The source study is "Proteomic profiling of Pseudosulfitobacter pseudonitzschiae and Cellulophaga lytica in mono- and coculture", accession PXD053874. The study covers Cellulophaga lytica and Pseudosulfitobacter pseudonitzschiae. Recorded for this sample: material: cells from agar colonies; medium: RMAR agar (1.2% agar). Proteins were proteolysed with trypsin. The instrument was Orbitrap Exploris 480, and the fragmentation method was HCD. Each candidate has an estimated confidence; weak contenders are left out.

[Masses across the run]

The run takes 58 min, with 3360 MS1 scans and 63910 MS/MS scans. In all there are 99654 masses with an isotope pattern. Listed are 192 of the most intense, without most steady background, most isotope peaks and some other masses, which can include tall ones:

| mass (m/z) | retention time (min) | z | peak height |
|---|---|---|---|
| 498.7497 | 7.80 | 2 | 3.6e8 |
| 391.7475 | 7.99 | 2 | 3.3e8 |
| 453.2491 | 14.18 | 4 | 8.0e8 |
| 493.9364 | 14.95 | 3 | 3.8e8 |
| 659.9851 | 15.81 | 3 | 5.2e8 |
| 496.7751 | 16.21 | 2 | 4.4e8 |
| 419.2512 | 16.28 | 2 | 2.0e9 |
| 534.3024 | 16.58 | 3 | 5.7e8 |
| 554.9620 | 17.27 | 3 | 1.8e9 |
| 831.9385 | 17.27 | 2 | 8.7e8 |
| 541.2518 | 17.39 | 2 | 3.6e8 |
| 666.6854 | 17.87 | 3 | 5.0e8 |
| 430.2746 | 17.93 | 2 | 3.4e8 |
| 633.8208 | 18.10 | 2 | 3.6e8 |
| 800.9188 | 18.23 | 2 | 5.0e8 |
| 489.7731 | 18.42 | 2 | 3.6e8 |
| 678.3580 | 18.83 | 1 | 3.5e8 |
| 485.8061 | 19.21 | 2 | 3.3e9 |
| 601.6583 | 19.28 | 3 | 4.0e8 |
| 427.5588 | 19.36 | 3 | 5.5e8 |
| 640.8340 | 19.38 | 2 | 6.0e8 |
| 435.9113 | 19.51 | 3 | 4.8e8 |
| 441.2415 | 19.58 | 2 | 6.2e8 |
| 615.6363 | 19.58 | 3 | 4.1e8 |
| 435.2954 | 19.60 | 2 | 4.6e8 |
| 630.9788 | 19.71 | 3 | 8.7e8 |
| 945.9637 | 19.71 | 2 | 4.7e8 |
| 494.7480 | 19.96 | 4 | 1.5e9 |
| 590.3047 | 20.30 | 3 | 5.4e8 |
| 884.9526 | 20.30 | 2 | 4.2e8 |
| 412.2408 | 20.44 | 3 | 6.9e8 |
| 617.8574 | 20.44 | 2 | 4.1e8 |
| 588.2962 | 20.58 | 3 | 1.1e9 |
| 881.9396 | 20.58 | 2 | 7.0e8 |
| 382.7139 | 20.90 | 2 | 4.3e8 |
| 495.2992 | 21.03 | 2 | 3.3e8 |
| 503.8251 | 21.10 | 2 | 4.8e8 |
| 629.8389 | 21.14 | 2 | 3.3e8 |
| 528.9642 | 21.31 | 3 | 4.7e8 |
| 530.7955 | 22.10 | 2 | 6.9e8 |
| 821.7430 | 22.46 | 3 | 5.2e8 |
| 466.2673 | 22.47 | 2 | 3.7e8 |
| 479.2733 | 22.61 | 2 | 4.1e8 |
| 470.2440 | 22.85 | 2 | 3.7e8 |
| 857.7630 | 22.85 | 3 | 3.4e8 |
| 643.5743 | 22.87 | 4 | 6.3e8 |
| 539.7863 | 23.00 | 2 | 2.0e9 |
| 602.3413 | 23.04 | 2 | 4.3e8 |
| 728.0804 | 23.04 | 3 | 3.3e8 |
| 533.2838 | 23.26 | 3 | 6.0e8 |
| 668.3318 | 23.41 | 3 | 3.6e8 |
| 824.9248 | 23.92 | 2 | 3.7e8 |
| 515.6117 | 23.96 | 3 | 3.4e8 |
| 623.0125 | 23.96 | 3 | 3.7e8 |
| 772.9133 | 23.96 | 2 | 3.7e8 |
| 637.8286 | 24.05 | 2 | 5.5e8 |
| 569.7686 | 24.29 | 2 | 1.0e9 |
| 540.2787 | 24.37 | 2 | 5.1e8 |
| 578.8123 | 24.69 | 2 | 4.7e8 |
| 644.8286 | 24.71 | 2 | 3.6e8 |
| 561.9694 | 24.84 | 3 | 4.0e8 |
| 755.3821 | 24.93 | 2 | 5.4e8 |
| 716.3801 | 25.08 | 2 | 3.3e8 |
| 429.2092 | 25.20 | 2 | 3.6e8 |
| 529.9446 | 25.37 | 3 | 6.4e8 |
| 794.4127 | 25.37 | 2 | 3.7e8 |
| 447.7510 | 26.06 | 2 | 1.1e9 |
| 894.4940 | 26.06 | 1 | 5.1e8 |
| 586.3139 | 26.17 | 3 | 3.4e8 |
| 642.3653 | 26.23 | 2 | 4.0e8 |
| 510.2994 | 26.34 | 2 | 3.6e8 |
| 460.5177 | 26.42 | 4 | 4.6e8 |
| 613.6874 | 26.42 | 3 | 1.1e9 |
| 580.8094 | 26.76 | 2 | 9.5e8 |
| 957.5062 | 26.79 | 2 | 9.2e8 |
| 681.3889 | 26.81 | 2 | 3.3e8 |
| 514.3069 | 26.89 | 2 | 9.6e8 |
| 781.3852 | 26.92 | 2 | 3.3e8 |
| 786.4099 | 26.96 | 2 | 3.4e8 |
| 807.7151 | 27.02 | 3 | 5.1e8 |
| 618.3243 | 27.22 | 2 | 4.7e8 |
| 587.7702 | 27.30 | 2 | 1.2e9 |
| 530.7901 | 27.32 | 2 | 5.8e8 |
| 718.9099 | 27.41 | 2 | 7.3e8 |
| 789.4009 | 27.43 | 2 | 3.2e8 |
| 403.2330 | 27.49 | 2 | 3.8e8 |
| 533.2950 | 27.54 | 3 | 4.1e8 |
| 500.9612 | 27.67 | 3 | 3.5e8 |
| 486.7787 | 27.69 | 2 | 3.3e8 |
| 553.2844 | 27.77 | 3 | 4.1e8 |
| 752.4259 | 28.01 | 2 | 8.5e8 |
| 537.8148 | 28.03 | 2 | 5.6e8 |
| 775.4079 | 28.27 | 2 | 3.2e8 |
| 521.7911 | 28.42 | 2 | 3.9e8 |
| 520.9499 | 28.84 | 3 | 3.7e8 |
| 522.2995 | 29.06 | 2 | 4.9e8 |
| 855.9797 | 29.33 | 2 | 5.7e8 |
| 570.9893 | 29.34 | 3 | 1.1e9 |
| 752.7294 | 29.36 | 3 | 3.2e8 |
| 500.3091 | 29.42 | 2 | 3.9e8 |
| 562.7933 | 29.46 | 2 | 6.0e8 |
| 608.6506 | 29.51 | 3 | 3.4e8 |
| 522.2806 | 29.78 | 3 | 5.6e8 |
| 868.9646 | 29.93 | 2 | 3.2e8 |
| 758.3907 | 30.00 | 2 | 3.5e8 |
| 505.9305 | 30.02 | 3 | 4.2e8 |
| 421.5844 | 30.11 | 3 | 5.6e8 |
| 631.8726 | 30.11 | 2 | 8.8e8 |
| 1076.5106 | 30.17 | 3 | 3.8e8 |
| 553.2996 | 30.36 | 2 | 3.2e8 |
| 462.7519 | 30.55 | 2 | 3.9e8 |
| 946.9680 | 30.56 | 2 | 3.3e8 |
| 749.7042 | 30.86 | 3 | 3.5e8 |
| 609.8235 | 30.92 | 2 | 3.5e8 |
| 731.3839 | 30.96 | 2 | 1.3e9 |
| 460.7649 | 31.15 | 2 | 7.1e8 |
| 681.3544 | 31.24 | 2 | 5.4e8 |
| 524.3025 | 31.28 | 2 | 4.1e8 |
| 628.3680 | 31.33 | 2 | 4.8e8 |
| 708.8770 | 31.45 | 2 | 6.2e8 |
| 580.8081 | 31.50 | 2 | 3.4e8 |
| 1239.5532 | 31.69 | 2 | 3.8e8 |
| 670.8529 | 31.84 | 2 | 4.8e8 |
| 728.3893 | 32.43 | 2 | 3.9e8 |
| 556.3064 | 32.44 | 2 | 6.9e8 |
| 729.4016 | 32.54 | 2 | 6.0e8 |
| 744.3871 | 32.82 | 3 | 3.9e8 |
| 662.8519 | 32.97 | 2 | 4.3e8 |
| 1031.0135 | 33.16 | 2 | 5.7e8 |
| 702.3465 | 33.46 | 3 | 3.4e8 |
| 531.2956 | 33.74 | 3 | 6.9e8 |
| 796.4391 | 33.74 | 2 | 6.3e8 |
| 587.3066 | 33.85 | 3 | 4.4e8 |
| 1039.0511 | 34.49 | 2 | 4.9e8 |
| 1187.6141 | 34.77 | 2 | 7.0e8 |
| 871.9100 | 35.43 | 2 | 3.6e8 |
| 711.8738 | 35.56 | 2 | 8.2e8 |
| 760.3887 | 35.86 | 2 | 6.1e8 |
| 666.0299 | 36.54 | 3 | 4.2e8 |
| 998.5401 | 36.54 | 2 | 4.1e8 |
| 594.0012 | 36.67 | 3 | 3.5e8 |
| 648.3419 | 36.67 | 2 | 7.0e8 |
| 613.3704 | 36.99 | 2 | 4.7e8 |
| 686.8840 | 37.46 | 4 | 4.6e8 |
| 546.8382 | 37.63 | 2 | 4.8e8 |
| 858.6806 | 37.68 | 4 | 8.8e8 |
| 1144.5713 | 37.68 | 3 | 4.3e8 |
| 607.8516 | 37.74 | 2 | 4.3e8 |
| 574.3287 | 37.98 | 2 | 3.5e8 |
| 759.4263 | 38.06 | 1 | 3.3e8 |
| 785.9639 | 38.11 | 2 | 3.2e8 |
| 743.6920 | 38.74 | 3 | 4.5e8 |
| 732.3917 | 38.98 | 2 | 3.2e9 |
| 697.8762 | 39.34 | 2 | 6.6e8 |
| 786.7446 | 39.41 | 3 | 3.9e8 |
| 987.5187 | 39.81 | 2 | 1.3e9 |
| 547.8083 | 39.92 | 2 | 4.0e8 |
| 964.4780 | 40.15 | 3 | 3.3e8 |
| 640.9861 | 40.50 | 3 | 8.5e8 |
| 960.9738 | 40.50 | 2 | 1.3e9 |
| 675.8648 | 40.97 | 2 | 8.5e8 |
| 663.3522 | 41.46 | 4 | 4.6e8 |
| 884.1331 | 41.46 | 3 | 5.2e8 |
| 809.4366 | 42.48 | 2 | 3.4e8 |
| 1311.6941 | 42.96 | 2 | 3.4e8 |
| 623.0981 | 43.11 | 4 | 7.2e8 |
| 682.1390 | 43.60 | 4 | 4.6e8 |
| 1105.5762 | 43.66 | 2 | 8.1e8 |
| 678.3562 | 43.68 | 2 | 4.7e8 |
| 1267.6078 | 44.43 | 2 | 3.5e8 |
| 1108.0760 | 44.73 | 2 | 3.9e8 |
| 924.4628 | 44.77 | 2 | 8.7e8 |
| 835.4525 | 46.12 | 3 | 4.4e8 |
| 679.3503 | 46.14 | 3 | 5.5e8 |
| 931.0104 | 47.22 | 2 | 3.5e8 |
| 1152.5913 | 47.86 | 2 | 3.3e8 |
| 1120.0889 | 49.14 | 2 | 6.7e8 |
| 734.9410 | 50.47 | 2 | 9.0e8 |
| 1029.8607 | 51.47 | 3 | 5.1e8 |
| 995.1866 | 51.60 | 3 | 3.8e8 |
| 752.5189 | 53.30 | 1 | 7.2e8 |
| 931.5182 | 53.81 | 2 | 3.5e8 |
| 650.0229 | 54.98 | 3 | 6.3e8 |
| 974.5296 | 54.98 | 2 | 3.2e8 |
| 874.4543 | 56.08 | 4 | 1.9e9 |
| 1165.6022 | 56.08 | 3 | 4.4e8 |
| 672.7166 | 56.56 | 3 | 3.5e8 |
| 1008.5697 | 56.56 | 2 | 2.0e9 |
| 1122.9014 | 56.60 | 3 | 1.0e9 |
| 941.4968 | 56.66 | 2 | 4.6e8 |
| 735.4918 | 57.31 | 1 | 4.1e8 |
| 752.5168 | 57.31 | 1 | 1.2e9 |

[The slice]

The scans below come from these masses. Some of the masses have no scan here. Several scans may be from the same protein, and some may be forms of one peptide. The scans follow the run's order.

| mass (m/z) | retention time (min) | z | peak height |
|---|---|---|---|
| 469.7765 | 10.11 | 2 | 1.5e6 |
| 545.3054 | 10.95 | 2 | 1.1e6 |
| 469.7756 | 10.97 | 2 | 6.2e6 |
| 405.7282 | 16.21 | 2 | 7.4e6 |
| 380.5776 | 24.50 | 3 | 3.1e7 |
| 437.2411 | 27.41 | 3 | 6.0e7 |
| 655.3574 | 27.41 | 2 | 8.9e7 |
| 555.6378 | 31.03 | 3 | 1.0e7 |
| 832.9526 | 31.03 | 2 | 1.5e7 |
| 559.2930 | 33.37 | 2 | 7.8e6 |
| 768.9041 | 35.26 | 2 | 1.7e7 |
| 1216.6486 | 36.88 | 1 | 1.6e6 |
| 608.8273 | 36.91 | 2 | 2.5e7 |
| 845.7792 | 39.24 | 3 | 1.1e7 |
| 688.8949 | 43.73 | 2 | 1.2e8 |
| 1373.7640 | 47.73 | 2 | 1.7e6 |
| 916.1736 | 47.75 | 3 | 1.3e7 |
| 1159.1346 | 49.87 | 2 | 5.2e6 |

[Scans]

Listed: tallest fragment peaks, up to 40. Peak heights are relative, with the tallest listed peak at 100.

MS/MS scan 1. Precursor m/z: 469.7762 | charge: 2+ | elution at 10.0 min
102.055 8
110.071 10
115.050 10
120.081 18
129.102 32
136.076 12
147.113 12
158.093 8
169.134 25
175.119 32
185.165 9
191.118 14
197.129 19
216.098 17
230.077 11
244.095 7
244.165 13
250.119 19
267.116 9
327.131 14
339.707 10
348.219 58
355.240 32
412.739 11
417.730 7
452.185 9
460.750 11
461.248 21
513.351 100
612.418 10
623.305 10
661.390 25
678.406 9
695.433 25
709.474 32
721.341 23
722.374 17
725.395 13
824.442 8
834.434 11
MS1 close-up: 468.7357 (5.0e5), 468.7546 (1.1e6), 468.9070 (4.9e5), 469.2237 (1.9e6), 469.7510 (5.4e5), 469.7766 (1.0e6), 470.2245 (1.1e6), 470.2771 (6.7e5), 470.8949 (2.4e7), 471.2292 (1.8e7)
Match: GGDPVPLRK, probability 0.99
From: Transcription termination/antitermination protein NusG (nusG, F0RA35)
Peaks accounted for: y1 at 147.11, y4 at 513.35, y5 at 612.42, y6 at 709.47, y6++ at 355.24, b2 at 115.05, b3 at 230.08, b4 at 327.13, y1-H2O at 129.10

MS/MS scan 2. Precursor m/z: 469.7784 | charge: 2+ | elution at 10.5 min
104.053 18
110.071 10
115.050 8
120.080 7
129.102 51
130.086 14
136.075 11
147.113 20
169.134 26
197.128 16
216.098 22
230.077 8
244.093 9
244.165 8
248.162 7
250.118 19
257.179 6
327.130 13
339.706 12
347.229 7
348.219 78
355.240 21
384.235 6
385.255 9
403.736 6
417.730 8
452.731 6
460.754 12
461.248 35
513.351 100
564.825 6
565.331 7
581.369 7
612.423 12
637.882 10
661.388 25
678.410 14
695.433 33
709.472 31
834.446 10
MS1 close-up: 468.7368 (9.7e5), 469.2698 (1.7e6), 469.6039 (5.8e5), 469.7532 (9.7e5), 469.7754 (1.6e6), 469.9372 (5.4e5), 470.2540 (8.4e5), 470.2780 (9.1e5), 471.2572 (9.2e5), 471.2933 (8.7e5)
Same precursor as scan 1. Shared peaks include scan 1's b2, b3, b4, y1, y4, y5, y6 and y6++.
Match: GGDPVPLRK, probability 0.90
From: Transcription termination/antitermination protein NusG (nusG, F0RA35)
Peaks accounted for: y1 at 147.11, y4 at 513.35, y4++ at 257.18, y5 at 612.42, y6 at 709.47, y6++ at 355.24, b2 at 115.05, b3 at 230.08, b4 at 327.13, y1-H2O at 129.10, y1-NH3 at 130.09

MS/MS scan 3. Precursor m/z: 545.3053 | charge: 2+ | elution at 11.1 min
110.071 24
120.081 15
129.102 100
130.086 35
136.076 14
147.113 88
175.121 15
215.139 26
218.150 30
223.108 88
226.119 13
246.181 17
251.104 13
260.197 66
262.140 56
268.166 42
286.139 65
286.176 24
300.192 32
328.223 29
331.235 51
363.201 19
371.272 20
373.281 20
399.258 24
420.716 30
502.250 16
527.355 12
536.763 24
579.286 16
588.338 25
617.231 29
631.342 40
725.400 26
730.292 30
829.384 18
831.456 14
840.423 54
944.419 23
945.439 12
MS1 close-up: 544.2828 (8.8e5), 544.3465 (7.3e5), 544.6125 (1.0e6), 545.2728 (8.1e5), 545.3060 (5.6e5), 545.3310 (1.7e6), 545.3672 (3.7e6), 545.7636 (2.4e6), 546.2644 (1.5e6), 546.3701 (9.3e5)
Match: none found

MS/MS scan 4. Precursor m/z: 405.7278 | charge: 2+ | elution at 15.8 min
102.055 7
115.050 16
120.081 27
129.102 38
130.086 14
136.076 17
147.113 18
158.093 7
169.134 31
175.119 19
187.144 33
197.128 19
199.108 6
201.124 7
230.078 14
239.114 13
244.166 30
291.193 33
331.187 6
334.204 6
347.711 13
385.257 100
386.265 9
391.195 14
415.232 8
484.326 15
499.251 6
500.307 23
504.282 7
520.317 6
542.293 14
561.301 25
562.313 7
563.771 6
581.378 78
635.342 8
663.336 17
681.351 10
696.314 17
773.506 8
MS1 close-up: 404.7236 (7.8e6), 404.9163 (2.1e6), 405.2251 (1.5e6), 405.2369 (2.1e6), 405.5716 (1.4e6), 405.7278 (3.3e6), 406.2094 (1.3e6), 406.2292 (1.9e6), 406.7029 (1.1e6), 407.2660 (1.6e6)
Compared with scan 1, the neutral mass is about 128.10 Da lighter. Shared peaks include that scan's b2 and b3. Shifted by that mass, divided by the ion's charge: scan 1's y4 to 385.26 (y3 here), y5 to 484.33 (y4 here), y6 to 581.38 (y5 here), y6++ to 291.19 (y5++ here).
Match: GGDPVPLR, probability 0.99
From: Transcription termination/antitermination protein NusG (nusG, F0RA35)
Peaks accounted for: y1 at 175.12, y3 at 385.26, y4 at 484.33, y5 at 581.38, y5++ at 291.19, b2 at 115.05, b3 at 230.08, y1-NH3 at 158.09
Probably mixed in: KAAAAELGISER, 3+, precursor 405.90. Ions: y3 at 391.20, y4 at 504.28, b6 at 542.29, y5 at 561.30

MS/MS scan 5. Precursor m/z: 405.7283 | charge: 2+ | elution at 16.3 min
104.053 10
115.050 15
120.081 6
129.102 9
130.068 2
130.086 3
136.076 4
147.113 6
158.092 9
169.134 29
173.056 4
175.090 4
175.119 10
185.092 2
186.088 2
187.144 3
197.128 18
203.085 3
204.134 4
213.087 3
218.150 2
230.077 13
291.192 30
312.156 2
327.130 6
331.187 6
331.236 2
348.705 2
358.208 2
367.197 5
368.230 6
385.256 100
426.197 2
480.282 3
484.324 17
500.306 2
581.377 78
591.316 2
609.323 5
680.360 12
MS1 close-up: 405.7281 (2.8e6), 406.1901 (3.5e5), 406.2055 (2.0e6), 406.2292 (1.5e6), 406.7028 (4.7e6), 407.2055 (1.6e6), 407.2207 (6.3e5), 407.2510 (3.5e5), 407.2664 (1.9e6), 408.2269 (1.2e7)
Same precursor as scan 4. Recurring here: that scan's b2, b3, y1, y3, y4, y5 and y5++.
Match: GGDPVPLR, probability 0.99
From: Transcription termination/antitermination protein NusG (nusG, F0RA35)
Peaks accounted for: y1 at 175.12, y3 at 385.26, y4 at 484.32, y5 at 581.38, y5++ at 291.19, y6++ at 348.71, b2 at 115.05, b3 at 230.08, b4 at 327.13, b5 at 426.20, y1-NH3 at 158.09, y3-NH3 at 368.23, int. PV-CO at 169.13, int. GD at 173.06, int. DP-CO at 185.09, int. PV at 197.13, int. DP at 213.09, int. DPV at 312.16

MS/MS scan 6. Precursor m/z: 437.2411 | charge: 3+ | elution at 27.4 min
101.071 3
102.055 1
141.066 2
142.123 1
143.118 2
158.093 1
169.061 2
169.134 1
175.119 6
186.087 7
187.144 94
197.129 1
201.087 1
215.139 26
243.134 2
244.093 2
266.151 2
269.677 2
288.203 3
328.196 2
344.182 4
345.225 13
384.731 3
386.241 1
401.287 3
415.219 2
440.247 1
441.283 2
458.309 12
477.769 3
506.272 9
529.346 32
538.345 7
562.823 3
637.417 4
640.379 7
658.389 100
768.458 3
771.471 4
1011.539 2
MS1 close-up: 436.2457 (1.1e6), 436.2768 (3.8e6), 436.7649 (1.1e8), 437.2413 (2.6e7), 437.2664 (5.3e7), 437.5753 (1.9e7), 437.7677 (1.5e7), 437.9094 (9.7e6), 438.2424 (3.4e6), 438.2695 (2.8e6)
Match: ANLGGEMVHIIR, probability 0.99
From: Transcription termination/antitermination protein NusG (nusG, F0RA35)
Peaks accounted for: y1 at 175.12, y2 at 288.20, y3 at 401.29, y4 at 538.35, y4++ at 269.68, y5 at 637.42, y6 at 768.46, y6++ at 384.73, y8++ at 477.77, y9 at 1011.54, y9++ at 506.27, y10++ at 562.82, b2 at 186.09, y7-H2O++ at 440.25, b2-NH3 at 169.06, a2 at 158.09, imm. E at 102.06
Probably mixed in: TLEALGLR, 2+, precursor 436.76. Ions: b2 at 215.14, b3 at 344.18, y3 at 345.23, b4 at 415.22, y4 at 458.31, y5 at 529.35, y6 at 658.39, y7 at 771.47

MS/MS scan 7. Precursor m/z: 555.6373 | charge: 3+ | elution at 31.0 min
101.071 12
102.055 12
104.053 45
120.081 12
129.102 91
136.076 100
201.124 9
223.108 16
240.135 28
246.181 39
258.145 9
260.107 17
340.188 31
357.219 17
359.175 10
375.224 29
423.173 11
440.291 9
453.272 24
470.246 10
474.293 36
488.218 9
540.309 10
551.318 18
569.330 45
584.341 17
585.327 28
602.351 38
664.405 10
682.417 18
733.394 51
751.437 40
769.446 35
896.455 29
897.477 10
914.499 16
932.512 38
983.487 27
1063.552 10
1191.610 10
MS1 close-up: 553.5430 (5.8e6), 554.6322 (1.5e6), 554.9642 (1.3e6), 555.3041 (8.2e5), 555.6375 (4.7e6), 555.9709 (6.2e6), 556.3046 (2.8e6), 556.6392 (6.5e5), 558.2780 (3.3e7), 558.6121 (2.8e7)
Match: KTPLELSYMQVEKV, probability 0.99
From: Transcription termination/antitermination protein NusG (nusG, F0RA35)
Peaks accounted for: y2 at 246.18, y3 at 375.22, y4 at 474.29, y5 at 602.35, y6 at 733.39, y7 at 896.46, y8 at 983.49, b4 at 440.29, b5 at 569.33, b6 at 682.42, b7 at 769.45, b8 at 932.51, b9 at 1063.55, b10 at 1191.61, y5-H2O at 584.34, y5-NH3 at 585.33, b5-H2O at 551.32, b6-H2O at 664.41, b7-H2O at 751.44, b8-H2O at 914.50, int. LS at 201.12, int. EK-H2O at 240.14, int. EK at 258.15, int. MQ at 260.11, int. PLE at 340.19, int. MQV at 359.18, int. YMQ at 423.17, int. PLEL at 453.27, int. MQVE at 488.22, imm. Q at 101.07, imm. E at 102.06, imm. M at 104.05, imm. Y at 136.08

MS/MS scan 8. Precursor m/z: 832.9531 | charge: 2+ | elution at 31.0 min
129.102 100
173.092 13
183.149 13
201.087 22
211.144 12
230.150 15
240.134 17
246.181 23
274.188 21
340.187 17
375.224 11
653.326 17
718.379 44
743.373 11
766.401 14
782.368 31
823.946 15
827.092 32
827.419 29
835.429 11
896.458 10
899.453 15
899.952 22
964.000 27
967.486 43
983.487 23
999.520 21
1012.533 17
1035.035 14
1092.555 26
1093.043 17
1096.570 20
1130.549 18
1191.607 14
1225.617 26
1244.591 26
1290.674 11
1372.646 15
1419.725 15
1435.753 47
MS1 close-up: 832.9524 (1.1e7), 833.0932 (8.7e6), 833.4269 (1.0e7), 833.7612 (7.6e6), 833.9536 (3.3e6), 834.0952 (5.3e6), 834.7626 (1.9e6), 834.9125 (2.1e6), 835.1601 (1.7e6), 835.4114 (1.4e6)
Same neutral mass as scan 7, in a different charge state and at about the same time. The peaks in common include that scan's b10, y2, y3, y7 and y8.
Match: KTPLELSYMQVEKV, probability 0.99
From: Transcription termination/antitermination protein NusG (nusG, F0RA35)
Peaks accounted for: y2 at 246.18, y3 at 375.22, y7 at 896.46, y8 at 983.49, y9 at 1096.57, y10 at 1225.62, y12 at 1435.75, y12++ at 718.38, b2 at 230.15, b10 at 1191.61, b11 at 1290.67, b12 at 1419.73, precursor-H2O++ at 823.95, int. PLE at 340.19
Probably mixed in: EALDAAKEAIIQNYGKEYSEVR, 3+, precursor 833.09. Ions: b2 at 201.09, y2 at 274.19, y5 at 653.33, y6 at 782.37, b9 at 899.45, y8 at 967.49, b10 at 1012.53, y9 at 1130.55, y10 at 1244.59, y11 at 1372.65

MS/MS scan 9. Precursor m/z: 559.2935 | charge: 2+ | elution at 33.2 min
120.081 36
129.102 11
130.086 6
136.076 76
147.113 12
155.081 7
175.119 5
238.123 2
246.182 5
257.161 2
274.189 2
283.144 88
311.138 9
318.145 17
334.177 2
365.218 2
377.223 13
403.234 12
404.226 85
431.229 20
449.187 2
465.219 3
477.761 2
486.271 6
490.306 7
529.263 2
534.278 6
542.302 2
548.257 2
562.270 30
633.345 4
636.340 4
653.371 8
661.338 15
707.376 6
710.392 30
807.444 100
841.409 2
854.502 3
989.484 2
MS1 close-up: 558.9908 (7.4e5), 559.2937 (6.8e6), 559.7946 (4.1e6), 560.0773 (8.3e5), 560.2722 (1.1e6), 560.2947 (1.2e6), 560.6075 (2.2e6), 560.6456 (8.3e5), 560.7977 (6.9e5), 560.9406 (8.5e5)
Match: YFPGYIMVK, probability 0.99
From: Transcription termination/antitermination protein NusG (nusG, F0RA35)
Peaks accounted for: y1 at 147.11, y2 at 246.18, y3 at 377.22, y4 at 490.31, y5 at 653.37, y6 at 710.39, y7 at 807.44, y7++ at 404.23, y8++ at 477.76, b2 at 311.14, b4 at 465.22, y1-H2O at 129.10, y1-NH3 at 130.09, y5-NH3 at 636.34, a2 at 283.14, int. PG at 155.08, int. PGY at 318.15, int. GYI at 334.18, int. PGYI at 431.23, int. PGYIM at 562.27, int. PGYIMV at 661.34, imm. F at 120.08, imm. Y at 136.08

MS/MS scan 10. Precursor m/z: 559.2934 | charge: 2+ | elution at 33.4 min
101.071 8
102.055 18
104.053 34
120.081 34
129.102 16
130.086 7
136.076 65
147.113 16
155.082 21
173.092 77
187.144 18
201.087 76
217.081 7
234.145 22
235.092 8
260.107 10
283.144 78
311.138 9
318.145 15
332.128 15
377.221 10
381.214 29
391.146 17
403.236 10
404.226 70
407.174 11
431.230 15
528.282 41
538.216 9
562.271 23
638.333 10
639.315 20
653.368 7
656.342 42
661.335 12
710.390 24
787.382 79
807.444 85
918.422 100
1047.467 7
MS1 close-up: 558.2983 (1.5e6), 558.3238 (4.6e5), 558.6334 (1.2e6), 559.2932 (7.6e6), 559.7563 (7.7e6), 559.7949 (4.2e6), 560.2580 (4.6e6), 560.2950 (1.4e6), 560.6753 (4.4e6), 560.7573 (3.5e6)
Same precursor as scan 9 and at about the same time. Recurring here: scan 9's b2, y1, y3, y5, y6, y7 and y7++.
Match: YFPGYIMVK, probability 0.99
From: Transcription termination/antitermination protein NusG (nusG, F0RA35)
Peaks accounted for: y1 at 147.11, y3 at 377.22, y5 at 653.37, y6 at 710.39, y7 at 807.44, y7++ at 404.23, b2 at 311.14, y1-H2O at 129.10, y1-NH3 at 130.09, a2 at 283.14, int. PGY at 318.15, int. PGYI at 431.23, int. PGYIM at 562.27, int. PGYIMV at 661.34, imm. M at 104.05, imm. F at 120.08, imm. Y at 136.08

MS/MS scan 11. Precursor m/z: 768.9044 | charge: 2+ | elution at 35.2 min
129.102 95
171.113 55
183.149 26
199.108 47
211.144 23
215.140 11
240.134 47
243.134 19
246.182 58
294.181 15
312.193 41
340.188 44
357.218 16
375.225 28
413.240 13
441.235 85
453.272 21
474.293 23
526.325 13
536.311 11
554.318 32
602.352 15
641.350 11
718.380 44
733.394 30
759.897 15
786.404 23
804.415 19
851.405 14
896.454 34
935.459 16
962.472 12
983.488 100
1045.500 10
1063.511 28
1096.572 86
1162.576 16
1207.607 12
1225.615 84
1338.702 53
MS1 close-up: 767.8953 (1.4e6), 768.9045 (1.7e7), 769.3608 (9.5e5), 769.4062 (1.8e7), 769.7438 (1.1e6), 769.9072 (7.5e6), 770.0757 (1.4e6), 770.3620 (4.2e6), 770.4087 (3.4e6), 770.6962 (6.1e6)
Compared with scan 7, this peptide measures about 128.10 Da lighter. Shared peaks include scan 7's y2, y3, y4, y5, y6, y7 and y8. Moved by the same mass: that scan's b4 to 312.19 (b3 here), b5 to 441.24 (b4 here), b6 to 554.32 (b5 here), b7 to 641.35 (b6 here), b8 to 804.42 (b7 here).
Match: TPLELSYMQVEKV, probability 0.99
From: Transcription termination/antitermination protein NusG (nusG, F0RA35)
Peaks accounted for: y2 at 246.18, y3 at 375.23, y4 at 474.29, y5 at 602.35, y6 at 733.39, y7 at 896.45, y8 at 983.49, y9 at 1096.57, y10 at 1225.62, y11 at 1338.70, y12++ at 718.38, b2 at 199.11, b3 at 312.19, b4 at 441.24, b5 at 554.32, b6 at 641.35, b7 at 804.42, b8 at 935.46, b9 at 1063.51, b10 at 1162.58, y3-H2O at 357.22, y10-H2O at 1207.61, b3-H2O at 294.18, b5-H2O at 536.31, b7-H2O at 786.40, b9-H2O at 1045.50, a2 at 171.11, a4 at 413.24, a5 at 526.33, precursor-H2O++ at 759.90, int. PL-CO at 183.15, int. PL at 211.14, int. LE-CO at 215.14, int. LE at 243.13, int. PLE at 340.19, int. PLEL at 453.27

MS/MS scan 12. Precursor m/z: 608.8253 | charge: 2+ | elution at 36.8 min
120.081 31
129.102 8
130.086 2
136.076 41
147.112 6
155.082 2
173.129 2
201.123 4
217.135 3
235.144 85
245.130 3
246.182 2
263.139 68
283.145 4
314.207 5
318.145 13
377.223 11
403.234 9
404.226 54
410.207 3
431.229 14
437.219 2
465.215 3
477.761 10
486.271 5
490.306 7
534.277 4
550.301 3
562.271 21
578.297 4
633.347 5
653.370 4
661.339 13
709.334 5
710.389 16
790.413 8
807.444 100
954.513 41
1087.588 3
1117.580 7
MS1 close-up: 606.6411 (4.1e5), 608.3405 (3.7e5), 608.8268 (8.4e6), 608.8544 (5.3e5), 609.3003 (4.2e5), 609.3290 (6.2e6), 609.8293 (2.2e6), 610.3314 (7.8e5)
Relative to scan 9, the neutral mass is about 99.06 Da heavier. Shared peaks include that scan's y2, y3, y4, y5, y6, y7, y7++ and y8++. Shifted by that mass: scan 9's b2 to 410.21 (b3 here).
Match: VYFPGYIMVK, probability 0.99
From: Transcription termination/antitermination protein NusG (nusG, F0RA35)
Peaks accounted for: y1 at 147.11, y2 at 246.18, y3 at 377.22, y4 at 490.31, y5 at 653.37, y6 at 710.39, y7 at 807.44, y7++ at 404.23, y8 at 954.51, y8++ at 477.76, y9 at 1117.58, b2 at 263.14, b3 at 410.21, y1-H2O at 129.10, y1-NH3 at 130.09, y7-NH3 at 790.41, b2-H2O at 245.13, b6-H2O at 709.33, a2 at 235.14, int. PG at 155.08, int. PGY at 318.15, int. PGYI at 431.23, int. YFPG at 465.22, int. PGYIM at 562.27, int. PGYIMV at 661.34, imm. F at 120.08, imm. Y at 136.08

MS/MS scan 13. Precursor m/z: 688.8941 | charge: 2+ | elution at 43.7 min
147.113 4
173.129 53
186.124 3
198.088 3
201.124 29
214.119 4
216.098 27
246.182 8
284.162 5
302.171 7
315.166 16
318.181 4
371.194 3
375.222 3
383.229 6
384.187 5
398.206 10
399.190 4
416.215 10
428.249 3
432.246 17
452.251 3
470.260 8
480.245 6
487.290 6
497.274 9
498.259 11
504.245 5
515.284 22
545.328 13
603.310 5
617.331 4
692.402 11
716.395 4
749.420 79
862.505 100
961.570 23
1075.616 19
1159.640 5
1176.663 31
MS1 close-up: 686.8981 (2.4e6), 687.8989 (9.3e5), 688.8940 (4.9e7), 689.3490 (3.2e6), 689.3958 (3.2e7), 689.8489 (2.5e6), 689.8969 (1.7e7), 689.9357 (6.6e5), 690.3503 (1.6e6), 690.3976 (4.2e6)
Match: SITNVIGFLGEVK, probability 0.99
From: Transcription termination/antitermination protein NusG (nusG, F0RA35)
Peaks accounted for: y1 at 147.11, y2 at 246.18, y3 at 375.22, y4 at 432.25, y5 at 545.33, y6 at 692.40, y7 at 749.42, y8 at 862.51, y9 at 961.57, y10 at 1075.62, y11 at 1176.66, b2 at 201.12, b3 at 302.17, b4 at 416.22, b5 at 515.28, y11-NH3 at 1159.64, b3-H2O at 284.16, b4-H2O at 398.21, b4-NH3 at 399.19, b5-H2O at 497.27, b5-NH3 at 498.26, a2 at 173.13, a5 at 487.29, int. NV-CO at 186.12, int. TN-H2O at 198.09, int. NV at 214.12, int. TN at 216.10, int. TNV at 315.17, int. IGF at 318.18, int. ITNV at 428.25

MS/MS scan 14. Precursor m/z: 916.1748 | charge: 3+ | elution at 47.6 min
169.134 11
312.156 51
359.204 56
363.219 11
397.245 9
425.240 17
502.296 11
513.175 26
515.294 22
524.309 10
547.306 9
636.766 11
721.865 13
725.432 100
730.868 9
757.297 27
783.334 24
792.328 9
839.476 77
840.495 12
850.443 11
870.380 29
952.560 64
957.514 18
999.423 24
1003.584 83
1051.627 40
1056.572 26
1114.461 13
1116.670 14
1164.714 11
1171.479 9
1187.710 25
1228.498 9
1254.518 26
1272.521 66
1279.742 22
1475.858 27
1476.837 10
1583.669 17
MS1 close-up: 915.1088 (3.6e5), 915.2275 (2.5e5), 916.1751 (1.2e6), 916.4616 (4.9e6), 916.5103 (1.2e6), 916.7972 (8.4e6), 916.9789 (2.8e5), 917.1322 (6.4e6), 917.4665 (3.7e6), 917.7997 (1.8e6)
Match: MLGKVDELAVTTDSVAIPFVLGETIK, probability 0.90
From: Transcription termination/antitermination protein NusG (nusG, F0RA35)
Peaks accounted for: y5 at 547.31, y9 at 1003.58, y9++ at 502.30, y10 at 1116.67, y11 at 1187.71, b9 at 957.51, b10 at 1056.57, b14++ at 730.87, b14-H2O++ at 721.87
Probably mixed in: HEDMPFLEDGTPVDIVLNPLGVPSR, 3+, precursor 916.46. Ions: y3 at 359.20, b4 at 513.18, y5 at 515.29, y7 at 725.43, b6 at 757.30, y8 at 839.48, b7 at 870.38, y9 at 952.56, b8 at 999.42, y10 at 1051.63, b9 at 1114.46, y11 at 1164.71, b10 at 1171.48, b11 at 1272.52, y12 at 1279.74, y14 at 1475.86, b14 at 1583.67

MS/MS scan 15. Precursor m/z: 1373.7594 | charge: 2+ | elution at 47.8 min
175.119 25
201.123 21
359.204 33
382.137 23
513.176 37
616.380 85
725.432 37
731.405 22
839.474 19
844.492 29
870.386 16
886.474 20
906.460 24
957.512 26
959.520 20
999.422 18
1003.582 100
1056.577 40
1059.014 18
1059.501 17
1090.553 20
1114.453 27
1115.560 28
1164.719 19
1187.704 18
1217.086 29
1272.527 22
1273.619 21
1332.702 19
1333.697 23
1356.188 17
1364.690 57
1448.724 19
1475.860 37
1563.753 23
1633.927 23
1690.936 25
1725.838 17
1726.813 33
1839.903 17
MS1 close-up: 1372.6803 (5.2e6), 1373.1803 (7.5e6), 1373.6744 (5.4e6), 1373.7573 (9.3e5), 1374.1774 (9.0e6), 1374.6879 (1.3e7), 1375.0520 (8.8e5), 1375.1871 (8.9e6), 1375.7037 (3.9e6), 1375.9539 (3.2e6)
Same neutral mass as scan 14, in a different charge state and at about the same time. Shared peaks include that scan's b9, b10, y9 and y11.
Match: MLGKVDELAVTTDSVAIPFVLGETIK, probability 0.60
From: Transcription termination/antitermination protein NusG (nusG, F0RA35), if the peptide is right
Peaks accounted for: y9 at 1003.58, y11 at 1187.70, y16 at 1690.94, b8 at 886.47, b9 at 957.51, b10 at 1056.58
Probably mixed in: HEDMPFLEDGTPVDIVLNPLGVPSR, 2+, precursor 1374.19. Ions: y1 at 175.12, y3 at 359.20, b3 at 382.14, b4 at 513.18, y7 at 725.43, y8 at 839.47, b7 at 870.39, b8 at 999.42, b9 at 1114.45, y11 at 1164.72, b11 at 1272.53, y14 at 1475.86, y16 at 1633.93

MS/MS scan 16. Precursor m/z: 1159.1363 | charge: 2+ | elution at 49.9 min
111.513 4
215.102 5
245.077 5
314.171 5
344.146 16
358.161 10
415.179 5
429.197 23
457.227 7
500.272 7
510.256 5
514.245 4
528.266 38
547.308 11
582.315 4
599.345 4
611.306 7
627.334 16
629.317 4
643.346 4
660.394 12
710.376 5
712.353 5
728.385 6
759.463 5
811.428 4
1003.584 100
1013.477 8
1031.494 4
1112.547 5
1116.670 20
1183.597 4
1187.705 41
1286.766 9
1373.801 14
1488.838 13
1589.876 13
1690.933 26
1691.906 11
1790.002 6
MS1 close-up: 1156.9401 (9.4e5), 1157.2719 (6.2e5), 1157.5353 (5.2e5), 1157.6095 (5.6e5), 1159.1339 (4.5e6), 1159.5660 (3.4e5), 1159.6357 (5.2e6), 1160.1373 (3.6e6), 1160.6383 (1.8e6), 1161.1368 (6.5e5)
Against scan 14, the neutral mass is about 429.24 Da lighter. The peaks in common include scan 14's y5, y9, y10 and y11. Shifted by that mass: scan 14's b9 to 528.27 (b5 here), b10 to 627.33 (b6 here).
Match: VDELAVTTDSVAIPFVLGETIK, probability 0.99
From: Transcription termination/antitermination protein NusG (nusG, F0RA35)
Peaks accounted for: y5 at 547.31, y6 at 660.39, y7 at 759.46, y9 at 1003.58, y10 at 1116.67, y11 at 1187.71, y12 at 1286.77, y13 at 1373.80, y14 at 1488.84, y15 at 1589.88, y16 at 1690.93, y17 at 1790.00, b2 at 215.10, b3 at 344.15, b4 at 457.23, b5 at 528.27, b6 at 627.33, b7 at 728.39, b10 at 1031.49, b5-H2O at 510.26, b7-H2O at 710.38, b8-H2O at 811.43, b10-H2O at 1013.48, b11-H2O at 1112.55, b12-H2O at 1183.60, a5 at 500.27, a6 at 599.35, int. DE at 245.08, int. ELA at 314.17, int. DEL at 358.16, int. DELA at 429.20, int. PFVLGE at 643.35

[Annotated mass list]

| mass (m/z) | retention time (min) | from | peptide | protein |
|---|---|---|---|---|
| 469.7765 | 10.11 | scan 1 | GGDPVPLRK | nusG |
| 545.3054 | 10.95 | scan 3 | unassigned | - |
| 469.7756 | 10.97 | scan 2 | GGDPVPLRK | nusG |
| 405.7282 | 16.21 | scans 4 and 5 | GGDPVPLR | nusG |
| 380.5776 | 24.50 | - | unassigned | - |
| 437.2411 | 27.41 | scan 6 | ANLGGEMVHIIR | nusG |
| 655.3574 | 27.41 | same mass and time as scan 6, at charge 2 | ANLGGEMVHIIR | nusG |
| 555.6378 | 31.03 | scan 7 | KTPLELSYMQVEKV | nusG |
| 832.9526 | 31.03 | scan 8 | KTPLELSYMQVEKV | nusG |
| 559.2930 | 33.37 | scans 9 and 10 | YFPGYIMVK | nusG |
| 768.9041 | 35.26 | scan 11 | TPLELSYMQVEKV | nusG |
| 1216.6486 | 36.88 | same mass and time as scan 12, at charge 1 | VYFPGYIMVK | nusG |
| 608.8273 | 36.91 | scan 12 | VYFPGYIMVK | nusG |
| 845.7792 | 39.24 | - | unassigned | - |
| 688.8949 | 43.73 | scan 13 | SITNVIGFLGEVK | nusG |
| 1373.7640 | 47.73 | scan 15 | MLGKVDELAVTTDSVAIPFVLGETIK (uncertain) | nusG, if the peptide is right |
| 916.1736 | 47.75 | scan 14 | MLGKVDELAVTTDSVAIPFVLGETIK | nusG |
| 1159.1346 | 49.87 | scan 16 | VDELAVTTDSVAIPFVLGETIK | nusG |

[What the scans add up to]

- Scans 1, 2, 4, 5, 6, 7, 8, 9, 10, 11, 12, 13, 14 and 16: 10 peptides of Transcription termination/antitermination protein NusG (nusG, F0RA35). These scans cover residues 63-106, 112-137 and 170-183 of its 183 residues. Scan 15 may belong here too.